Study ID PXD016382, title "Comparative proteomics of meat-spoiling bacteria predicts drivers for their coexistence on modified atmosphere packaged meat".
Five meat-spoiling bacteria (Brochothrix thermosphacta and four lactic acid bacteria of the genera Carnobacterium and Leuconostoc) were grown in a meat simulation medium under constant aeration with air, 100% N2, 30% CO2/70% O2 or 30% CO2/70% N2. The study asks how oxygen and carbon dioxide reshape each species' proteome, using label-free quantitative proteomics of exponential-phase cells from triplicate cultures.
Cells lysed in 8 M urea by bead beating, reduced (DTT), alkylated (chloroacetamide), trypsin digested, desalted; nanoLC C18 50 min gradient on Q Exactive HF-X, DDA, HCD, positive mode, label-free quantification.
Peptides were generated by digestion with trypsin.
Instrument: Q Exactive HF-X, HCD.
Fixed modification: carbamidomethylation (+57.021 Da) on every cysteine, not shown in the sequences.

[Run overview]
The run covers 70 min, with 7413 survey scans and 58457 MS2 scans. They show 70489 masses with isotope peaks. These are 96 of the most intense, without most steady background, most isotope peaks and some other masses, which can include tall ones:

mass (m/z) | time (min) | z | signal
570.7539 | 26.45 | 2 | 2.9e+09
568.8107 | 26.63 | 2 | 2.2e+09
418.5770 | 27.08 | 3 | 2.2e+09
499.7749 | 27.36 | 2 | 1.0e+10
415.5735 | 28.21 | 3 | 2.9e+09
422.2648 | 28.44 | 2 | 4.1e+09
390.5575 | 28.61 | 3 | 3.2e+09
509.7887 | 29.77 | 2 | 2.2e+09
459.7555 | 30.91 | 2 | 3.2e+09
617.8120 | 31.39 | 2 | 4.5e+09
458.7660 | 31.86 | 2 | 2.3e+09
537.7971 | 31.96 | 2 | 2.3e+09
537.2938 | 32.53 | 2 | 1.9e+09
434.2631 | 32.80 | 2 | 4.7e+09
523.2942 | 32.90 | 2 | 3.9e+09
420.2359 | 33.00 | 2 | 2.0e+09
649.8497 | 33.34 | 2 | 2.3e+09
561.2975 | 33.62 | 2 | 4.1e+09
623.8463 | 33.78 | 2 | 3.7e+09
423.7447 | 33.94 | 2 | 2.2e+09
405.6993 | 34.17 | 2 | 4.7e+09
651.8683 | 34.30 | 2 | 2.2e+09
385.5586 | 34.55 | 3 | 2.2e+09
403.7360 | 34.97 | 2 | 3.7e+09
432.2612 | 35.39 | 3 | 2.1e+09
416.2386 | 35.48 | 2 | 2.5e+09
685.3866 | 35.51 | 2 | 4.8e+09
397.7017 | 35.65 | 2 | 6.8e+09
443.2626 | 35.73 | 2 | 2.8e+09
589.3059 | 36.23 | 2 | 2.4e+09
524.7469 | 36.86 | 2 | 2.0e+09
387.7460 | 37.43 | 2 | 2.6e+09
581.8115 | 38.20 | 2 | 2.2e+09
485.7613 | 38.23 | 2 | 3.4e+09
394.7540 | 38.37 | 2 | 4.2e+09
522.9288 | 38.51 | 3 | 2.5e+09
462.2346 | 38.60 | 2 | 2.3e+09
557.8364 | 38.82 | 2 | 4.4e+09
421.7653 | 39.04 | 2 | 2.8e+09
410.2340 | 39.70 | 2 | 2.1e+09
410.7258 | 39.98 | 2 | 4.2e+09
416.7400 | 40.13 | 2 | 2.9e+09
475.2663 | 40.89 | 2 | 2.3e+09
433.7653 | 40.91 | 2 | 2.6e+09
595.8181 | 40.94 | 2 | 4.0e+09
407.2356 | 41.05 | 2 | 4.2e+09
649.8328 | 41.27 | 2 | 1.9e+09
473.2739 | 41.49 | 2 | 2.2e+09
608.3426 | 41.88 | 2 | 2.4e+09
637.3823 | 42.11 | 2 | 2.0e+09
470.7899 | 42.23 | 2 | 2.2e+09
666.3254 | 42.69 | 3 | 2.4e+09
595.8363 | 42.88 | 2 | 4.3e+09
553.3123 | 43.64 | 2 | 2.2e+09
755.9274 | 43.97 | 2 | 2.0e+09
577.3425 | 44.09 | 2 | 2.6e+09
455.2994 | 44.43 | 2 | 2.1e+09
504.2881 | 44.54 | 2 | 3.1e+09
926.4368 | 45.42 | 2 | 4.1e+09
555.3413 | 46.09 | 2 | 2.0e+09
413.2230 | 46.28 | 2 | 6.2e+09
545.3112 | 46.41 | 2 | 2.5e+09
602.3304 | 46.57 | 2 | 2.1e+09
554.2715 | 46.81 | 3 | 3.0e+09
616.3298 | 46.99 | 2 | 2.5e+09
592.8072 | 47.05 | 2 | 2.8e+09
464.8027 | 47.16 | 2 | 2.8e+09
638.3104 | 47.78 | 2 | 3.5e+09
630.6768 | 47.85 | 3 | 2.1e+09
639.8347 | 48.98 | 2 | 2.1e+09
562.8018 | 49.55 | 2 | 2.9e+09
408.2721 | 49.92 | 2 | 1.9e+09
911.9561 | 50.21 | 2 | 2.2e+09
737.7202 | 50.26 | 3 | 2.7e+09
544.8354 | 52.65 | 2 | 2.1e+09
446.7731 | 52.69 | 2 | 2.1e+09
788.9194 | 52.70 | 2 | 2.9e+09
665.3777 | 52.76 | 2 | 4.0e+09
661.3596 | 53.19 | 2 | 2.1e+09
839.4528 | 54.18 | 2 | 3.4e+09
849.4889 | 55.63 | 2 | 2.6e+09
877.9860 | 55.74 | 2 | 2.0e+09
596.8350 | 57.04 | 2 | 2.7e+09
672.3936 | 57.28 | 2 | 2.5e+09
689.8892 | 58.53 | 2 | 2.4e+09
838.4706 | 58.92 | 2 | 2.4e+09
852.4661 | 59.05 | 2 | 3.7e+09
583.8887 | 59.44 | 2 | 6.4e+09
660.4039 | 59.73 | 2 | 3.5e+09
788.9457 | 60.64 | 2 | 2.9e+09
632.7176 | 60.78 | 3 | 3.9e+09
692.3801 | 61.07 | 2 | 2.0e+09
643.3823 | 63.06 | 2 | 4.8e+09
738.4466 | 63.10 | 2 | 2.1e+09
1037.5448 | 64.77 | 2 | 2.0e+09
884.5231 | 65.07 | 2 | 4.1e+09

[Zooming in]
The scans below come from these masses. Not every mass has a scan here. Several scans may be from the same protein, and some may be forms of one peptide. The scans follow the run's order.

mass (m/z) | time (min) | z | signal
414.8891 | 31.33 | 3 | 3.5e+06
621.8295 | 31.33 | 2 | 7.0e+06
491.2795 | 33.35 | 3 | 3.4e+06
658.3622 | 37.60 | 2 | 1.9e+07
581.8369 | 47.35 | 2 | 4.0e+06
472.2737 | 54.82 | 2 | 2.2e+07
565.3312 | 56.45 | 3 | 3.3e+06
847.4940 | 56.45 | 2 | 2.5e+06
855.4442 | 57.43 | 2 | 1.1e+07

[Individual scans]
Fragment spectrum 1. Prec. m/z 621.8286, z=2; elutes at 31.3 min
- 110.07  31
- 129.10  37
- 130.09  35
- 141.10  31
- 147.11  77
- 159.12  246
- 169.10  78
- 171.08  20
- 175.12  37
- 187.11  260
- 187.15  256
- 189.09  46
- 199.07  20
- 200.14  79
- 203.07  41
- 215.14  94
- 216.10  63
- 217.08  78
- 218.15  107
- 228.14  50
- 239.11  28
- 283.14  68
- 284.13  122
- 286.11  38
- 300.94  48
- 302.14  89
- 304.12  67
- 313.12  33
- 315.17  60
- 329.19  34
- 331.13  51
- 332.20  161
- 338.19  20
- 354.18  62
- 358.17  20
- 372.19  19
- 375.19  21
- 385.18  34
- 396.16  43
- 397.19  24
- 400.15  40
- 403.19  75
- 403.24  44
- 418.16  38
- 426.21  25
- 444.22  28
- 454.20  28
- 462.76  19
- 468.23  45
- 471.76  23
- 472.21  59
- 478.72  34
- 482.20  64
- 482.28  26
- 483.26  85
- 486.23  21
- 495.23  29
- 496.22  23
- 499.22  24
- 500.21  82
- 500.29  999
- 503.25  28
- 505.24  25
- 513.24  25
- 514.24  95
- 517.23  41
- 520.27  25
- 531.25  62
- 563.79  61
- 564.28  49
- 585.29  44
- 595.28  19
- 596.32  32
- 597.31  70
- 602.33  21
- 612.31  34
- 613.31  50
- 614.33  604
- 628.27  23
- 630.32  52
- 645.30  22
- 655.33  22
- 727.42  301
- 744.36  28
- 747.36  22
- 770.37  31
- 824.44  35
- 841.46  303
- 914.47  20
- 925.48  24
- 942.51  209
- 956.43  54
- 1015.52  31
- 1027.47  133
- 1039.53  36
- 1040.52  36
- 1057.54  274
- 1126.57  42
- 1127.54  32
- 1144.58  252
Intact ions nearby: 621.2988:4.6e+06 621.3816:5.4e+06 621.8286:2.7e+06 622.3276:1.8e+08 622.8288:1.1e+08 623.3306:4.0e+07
Match: NLTTEAELHSK
Conf.: 90%
Protein: CAP domain-containing protein (CNY62_02270, A0A1D2KU14)
Assignments:
ion	m/z
imm(H)	110.07
y1-18	129.10
y1-17	130.09
y1	147.11
a2	200.14
b2	228.14
b3	329.19
y3-17	354.18
b6-18	612.31
b6	630.32
y8	914.47
y9	1015.52

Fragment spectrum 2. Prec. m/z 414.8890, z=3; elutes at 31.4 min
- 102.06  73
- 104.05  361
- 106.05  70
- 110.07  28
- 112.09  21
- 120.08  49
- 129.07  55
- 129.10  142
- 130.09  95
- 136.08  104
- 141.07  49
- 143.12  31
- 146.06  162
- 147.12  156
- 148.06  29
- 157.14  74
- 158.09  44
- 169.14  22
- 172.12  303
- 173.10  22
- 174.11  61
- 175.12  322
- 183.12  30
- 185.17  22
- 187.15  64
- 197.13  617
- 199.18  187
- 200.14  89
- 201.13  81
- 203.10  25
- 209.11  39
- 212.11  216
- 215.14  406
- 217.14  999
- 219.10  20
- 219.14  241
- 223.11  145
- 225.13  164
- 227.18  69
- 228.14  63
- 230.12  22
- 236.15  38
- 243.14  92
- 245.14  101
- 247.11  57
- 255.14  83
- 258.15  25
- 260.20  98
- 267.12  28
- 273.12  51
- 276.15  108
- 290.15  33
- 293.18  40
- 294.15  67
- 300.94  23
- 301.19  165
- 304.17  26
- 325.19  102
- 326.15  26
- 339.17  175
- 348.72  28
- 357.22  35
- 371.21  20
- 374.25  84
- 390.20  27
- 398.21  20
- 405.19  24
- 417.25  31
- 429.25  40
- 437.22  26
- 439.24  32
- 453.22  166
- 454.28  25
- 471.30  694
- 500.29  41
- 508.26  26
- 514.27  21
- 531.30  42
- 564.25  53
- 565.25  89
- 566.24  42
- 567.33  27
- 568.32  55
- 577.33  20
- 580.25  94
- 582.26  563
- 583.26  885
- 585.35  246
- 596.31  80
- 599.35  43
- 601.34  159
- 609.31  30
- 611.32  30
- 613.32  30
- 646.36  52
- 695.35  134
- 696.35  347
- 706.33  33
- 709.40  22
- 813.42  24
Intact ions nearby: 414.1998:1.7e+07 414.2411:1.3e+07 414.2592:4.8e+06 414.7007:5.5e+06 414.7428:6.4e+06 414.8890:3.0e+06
Match: NLTTEAELHSK
Conf.: 85%
Protein: CAP domain-containing protein (CNY62_02270, A0A1D2KU14)
Assignments:
ion	m/z
imm(E)	102.06
imm(H)	110.07
y1-18	129.10
y1-17	130.09
y1	147.12
a2	200.14
b2	228.14
a3	301.19
y3	371.21
y7-18(2+)	398.21
y9(2+)	508.26
y5-17	596.31
y5	613.32
y7	813.42

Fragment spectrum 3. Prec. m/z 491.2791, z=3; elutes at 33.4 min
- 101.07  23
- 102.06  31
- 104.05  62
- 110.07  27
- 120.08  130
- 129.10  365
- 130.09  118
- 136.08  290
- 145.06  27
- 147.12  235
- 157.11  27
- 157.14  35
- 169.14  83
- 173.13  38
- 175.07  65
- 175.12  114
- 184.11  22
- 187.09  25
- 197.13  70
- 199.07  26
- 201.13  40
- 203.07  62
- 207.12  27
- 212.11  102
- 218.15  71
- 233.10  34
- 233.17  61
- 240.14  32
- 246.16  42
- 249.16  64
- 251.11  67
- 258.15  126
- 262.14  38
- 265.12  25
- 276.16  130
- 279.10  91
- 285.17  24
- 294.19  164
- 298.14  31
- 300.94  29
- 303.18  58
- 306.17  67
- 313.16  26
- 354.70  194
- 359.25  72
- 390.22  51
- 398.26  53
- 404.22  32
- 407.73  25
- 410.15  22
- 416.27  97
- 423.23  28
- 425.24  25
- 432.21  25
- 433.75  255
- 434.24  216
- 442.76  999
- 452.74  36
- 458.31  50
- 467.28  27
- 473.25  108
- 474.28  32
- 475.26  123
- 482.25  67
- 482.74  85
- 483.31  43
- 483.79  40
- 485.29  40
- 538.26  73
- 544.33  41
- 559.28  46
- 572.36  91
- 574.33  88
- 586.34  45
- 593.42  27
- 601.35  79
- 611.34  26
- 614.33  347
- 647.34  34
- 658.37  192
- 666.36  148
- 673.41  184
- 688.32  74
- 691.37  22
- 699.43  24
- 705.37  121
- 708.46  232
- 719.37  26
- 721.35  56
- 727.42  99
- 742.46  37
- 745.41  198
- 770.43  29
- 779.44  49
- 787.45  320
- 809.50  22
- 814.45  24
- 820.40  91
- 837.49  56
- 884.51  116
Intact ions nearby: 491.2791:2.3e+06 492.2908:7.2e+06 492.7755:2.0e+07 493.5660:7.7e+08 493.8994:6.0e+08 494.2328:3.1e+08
Match: RQISELSGGQLQR
Conf.: 99%
Protein: Manganese ABC transporter ATP-binding protein (CNY62_04345, A0A1D2L3V3)
Assignments:
ion	m/z
imm(Q)	101.07
imm(E)	102.06
y1-18	157.11
y1	175.12
b2	285.17
y2	303.18
b3	398.26
b7(2+)	407.73
y3	416.27
b4-18	467.28
b4	485.29
y4	544.33
a5	586.34
y5	601.35
b5	614.33
y6	658.37
a6	699.43
b6	727.42
y7	745.41
b7	814.45

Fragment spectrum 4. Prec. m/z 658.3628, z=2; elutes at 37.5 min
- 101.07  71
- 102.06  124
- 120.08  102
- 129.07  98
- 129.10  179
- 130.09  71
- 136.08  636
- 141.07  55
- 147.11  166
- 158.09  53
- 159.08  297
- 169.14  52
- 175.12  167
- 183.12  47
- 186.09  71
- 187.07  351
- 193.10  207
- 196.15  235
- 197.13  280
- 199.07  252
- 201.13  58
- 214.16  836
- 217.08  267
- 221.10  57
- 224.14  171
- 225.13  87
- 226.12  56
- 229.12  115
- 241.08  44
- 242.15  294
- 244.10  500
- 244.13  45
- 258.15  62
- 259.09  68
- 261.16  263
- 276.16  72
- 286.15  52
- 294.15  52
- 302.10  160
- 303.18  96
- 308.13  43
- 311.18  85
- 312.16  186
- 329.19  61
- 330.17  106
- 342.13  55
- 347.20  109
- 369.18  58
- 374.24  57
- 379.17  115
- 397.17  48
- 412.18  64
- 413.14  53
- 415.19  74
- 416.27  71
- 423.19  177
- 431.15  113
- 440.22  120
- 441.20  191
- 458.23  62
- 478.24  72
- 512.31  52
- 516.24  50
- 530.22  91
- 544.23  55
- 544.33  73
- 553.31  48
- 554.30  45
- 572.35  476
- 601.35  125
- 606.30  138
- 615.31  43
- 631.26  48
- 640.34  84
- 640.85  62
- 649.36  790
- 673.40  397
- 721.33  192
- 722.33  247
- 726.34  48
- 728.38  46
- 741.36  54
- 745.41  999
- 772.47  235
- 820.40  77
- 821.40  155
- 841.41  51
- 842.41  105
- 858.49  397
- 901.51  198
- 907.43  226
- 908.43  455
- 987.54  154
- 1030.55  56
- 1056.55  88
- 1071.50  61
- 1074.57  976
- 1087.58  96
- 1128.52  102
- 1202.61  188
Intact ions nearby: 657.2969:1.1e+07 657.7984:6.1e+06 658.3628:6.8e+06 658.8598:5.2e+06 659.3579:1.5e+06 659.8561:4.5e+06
Compared with scan 3, this peptide measures about 156.10 Da lighter. Shared peaks include scan 3's y1, y2, y3, y4, y5 and y7. Moved by the same mass: scan 3's b3 to 242.15 (b2 here), b4 to 329.19 (b3 here), b5 to 458.23 (b4 here).
Match: QISELSGGQLQR
Conf.: 99%
Protein: Manganese ABC transporter ATP-binding protein (CNY62_04345, A0A1D2L3V3)
Assignments:
ion	m/z
a1	101.07
imm(E)	102.06
y1-17	158.09
y1	175.12
a2	214.16
b2-18	224.14
b2-17	225.13
b2	242.15
internal LSG	258.15
y2	303.18
b3-18	311.18
b3-17	312.16
b3	329.19
internal ISE	330.17
y3	416.27
b4-18	440.22
b4-17	441.20
b4	458.23
y4	544.33
b5-18	553.31
b5-17	554.30
y5	601.35
b6-18	640.34
precursor-18(2+)	649.36
y7-17	728.38
y7	745.41
y8	858.49
y9	987.54
y10-18	1056.55
y10	1074.57
Likely also present: NAGYSVDGAMAEK, charge 2, m/z 656.81; its peaks: y1 147.11, b2 186.09, y2 276.16, y3 347.20, y4 478.24, y6 606.30, y7 721.33, y8 820.40, y9 907.43

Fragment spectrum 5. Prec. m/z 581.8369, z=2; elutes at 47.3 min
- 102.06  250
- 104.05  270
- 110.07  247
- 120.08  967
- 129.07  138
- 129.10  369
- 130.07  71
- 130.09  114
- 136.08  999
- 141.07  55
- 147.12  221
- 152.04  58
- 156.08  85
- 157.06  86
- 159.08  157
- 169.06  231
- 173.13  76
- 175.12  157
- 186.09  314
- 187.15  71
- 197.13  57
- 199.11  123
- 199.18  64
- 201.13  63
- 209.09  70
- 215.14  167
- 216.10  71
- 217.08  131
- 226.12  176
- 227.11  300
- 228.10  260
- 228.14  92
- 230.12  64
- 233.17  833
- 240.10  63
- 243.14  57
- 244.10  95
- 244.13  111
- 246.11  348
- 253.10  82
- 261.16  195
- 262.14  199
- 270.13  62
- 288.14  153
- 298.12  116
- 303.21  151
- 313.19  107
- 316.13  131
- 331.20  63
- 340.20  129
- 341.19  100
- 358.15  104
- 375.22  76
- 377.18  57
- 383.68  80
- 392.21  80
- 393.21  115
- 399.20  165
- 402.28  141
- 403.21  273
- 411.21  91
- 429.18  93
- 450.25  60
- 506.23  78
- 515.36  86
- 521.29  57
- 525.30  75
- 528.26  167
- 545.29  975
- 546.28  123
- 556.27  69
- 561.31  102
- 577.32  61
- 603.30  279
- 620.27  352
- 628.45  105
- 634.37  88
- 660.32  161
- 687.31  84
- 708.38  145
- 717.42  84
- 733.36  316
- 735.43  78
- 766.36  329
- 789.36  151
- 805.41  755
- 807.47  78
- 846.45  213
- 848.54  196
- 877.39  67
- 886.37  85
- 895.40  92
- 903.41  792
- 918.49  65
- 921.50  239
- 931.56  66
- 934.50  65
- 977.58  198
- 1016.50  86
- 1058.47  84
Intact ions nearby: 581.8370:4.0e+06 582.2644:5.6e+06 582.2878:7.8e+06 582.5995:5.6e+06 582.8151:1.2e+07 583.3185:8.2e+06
Match: GQEGYLIVGVK
Conf.: 99%
Protein: CAP domain-containing protein (CNY62_02270, A0A1D2KU14)
Assignments:
ion	m/z
imm(E)	102.06
y1-18	129.10
y1-17	130.09
imm(Y)	136.08
y1	147.12
b2-17	169.06
b2	186.09
y3	303.21
y4	402.28
y5	515.36
y6	628.45
y8	848.54
y9	977.58
Likely also present: FLNEDPWSR, charge 2, m/z 582.29; its peaks: y1 175.12, b2 261.16, y4 545.29, y5 660.32, y6 789.36, y7 903.41, y8 1016.50

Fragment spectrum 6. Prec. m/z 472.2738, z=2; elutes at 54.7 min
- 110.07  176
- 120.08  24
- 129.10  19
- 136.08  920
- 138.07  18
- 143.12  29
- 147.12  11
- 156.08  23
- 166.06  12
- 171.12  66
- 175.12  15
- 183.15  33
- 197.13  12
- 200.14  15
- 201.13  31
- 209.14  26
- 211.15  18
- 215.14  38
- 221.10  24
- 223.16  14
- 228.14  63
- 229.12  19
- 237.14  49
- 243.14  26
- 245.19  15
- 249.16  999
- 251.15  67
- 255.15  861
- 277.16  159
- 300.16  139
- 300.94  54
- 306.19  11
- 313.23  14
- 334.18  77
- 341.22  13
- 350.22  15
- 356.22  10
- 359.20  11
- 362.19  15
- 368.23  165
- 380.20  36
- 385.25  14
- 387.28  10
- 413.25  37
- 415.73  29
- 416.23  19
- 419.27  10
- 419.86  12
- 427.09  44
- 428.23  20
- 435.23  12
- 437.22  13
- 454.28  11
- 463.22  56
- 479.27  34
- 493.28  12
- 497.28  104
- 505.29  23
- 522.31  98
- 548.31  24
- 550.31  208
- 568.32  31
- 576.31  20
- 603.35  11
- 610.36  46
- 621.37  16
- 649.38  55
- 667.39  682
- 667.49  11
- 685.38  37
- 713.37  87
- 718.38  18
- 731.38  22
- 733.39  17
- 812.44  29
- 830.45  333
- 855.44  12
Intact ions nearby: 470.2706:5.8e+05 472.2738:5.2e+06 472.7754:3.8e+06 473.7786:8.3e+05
Match: IYGIEIHV
Conf.: 99%
Protein: Manganese ABC transporter ATP-binding protein (CNY62_04345, A0A1D2L3V3)
Assignments:
ion	m/z
imm(H)	110.07
imm(Y)	136.08
internal GI-28	143.12
internal GI	171.12
internal IE-28	215.14
internal YG	221.10
internal IH-28	223.16
y2-18	237.14
internal IE	243.14
a2	249.16
internal IH	251.15
y2	255.15
b2	277.16
internal GIE	300.16
a3	306.19
b3	334.18
y3-18	350.22
internal IEI	356.22
internal EIH-18	362.19
y3	368.23
internal EIH	380.20
internal GIEI	413.25
y7(2+)	415.73
internal YGIE	463.22
y4-18	479.27
internal IEIH	493.28
y4	497.28
a5	548.31
b5	576.31
y5	610.36
y6-18	649.38
y6	667.39
y7-18	812.44
y7	830.45

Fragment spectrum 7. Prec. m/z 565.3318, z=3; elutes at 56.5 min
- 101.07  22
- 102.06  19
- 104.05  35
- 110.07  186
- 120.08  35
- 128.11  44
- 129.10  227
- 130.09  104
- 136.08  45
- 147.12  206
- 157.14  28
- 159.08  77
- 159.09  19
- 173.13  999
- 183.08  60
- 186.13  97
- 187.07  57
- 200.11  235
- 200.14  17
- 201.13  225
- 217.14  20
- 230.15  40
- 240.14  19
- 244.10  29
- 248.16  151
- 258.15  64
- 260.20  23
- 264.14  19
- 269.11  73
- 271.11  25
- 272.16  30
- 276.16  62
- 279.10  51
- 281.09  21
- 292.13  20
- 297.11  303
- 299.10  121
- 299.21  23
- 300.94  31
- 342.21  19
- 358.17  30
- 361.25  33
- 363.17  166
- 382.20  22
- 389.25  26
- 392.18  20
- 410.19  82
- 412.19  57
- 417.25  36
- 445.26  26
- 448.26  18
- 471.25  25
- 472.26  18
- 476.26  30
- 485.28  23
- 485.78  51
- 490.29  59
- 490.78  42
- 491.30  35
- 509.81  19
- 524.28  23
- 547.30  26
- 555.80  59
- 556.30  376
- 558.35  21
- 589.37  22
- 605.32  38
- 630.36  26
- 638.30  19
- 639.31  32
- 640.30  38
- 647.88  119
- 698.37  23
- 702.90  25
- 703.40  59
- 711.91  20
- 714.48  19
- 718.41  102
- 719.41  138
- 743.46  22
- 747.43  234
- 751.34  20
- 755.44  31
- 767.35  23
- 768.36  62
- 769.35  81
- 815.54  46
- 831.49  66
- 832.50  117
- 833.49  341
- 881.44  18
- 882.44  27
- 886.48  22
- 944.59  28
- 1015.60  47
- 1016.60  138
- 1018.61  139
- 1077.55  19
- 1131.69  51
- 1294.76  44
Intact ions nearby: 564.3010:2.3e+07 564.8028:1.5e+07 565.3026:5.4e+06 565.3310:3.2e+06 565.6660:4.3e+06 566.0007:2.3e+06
Match: SIAQYIGKPFSLIEK
Conf.: 99%
Protein: CAP domain-containing protein (CNY62_02270, A0A1D2KU14)
Assignments:
ion	m/z
imm(Q)	101.07
imm(E)	102.06
imm(F)	120.08
y1-18	129.10
y1-17	130.09
imm(Y)	136.08
y1	147.12
a2	173.13
internal GK	186.13
internal AQ	200.11
b2	201.13
y2-18	258.15
internal QY-28	264.14
b3	272.16
y2	276.16
internal QY	292.13
internal IGK	299.21
internal AQY	363.17
y3	389.25
y7(2+)	417.25
internal IAQY	476.26
y9(2+)	509.81
y5	589.37
y11(2+)	647.88
y12-18(2+)	702.90
y12-17(2+)	703.40
y12(2+)	711.91
y6-17	719.41
y13(2+)	747.43
y7	833.49
y9	1018.61
y10	1131.69
y11	1294.76

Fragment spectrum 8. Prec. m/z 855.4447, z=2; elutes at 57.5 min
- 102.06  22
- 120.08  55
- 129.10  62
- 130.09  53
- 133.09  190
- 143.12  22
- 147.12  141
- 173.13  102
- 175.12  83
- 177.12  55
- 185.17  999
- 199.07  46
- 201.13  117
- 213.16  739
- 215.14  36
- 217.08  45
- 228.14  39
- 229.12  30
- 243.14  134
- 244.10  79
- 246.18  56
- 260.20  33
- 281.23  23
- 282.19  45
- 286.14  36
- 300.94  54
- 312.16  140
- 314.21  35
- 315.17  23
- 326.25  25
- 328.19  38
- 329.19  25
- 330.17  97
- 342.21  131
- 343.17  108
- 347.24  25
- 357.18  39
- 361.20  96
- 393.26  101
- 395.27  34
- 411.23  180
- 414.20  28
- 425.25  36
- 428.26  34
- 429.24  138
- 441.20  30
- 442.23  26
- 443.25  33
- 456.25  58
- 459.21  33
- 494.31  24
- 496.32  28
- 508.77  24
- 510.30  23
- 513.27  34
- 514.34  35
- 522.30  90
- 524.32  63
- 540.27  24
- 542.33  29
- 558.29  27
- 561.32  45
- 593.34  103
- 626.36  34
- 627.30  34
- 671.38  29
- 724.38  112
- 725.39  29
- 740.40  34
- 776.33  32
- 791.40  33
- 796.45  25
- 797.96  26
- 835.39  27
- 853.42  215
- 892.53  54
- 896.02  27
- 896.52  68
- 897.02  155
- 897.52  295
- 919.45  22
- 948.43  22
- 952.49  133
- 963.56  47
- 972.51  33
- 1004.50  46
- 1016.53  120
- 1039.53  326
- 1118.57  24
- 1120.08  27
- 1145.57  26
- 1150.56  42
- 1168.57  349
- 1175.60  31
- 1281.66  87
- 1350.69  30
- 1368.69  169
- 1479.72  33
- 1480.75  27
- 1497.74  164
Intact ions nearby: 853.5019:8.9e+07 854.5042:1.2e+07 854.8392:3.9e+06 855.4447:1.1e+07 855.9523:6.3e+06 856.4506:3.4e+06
Match: VIESLESVEMAEFVK
Conf.: 90%
Protein: Manganese ABC transporter ATP-binding protein (CNY62_04345, A0A1D2L3V3)
Assignments:
ion	m/z
imm(E)	102.06
imm(F)	120.08
y1-18	129.10
y1-17	130.09
y1	147.12
internal SL-28	173.13
a2	185.17
internal ES-18	199.07
internal SL	201.13
b2	213.16
internal IE-28	215.14
internal ES	217.08
internal VE	229.12
internal IE	243.14
y2	246.18
internal IES-18	312.16
a3	314.21
internal IES	330.17
b3	342.21
y3	393.26
b4-18	411.23
b4	429.24
internal IESL	443.25
internal ESLE	459.21
y4	522.30
b5-18	524.32
b5	542.33
y5	593.34
b6	671.38
y6	724.38
y7	853.42
y8	952.49
y9	1039.53
y10-18	1150.56
y10	1168.57
y11	1281.66
y12-18	1350.69
y12	1368.69
y13-18	1479.72
y13	1497.74
Likely also present: VIIPDSAHGTNPASAAVAGFEVITVK, charge 3, m/z 855.48; its peaks: b3 326.25, y3 347.24, y8 892.53, y9 963.56

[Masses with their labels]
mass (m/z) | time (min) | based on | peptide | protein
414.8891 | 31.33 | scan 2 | NLTTEAELHSK | CAP domain-containing protein (A0A1D2KU14)
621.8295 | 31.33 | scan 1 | NLTTEAELHSK | CAP domain-containing protein (A0A1D2KU14)
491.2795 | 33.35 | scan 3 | RQISELSGGQLQR | Manganese ABC transporter ATP-binding protein (A0A1D2L3V3)
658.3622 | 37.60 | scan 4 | QISELSGGQLQR | Manganese ABC transporter ATP-binding protein (A0A1D2L3V3)
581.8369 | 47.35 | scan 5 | GQEGYLIVGVK | CAP domain-containing protein (A0A1D2KU14)
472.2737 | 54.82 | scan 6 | IYGIEIHV | Manganese ABC transporter ATP-binding protein (A0A1D2L3V3)
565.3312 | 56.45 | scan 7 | SIAQYIGKPFSLIEK | CAP domain-containing protein (A0A1D2KU14)
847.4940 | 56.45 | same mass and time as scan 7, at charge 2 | SIAQYIGKPFSLIEK | CAP domain-containing protein (A0A1D2KU14)
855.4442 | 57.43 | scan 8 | VIESLESVEMAEFVK | Manganese ABC transporter ATP-binding protein (A0A1D2L3V3)

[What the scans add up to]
- Scans 1, 2, 5 and 7: 3 peptides of CAP domain-containing protein (CNY62_02270, A0A1D2KU14). These scans cover residues 61-75, 98-108 and 257-267 of its 354 residues.
- Scans 3, 4, 6 and 8: 4 peptides of Manganese ABC transporter ATP-binding protein (CNY62_04345, A0A1D2L3V3). These scans cover residues 109-136 and 223-230 of its 230 residues.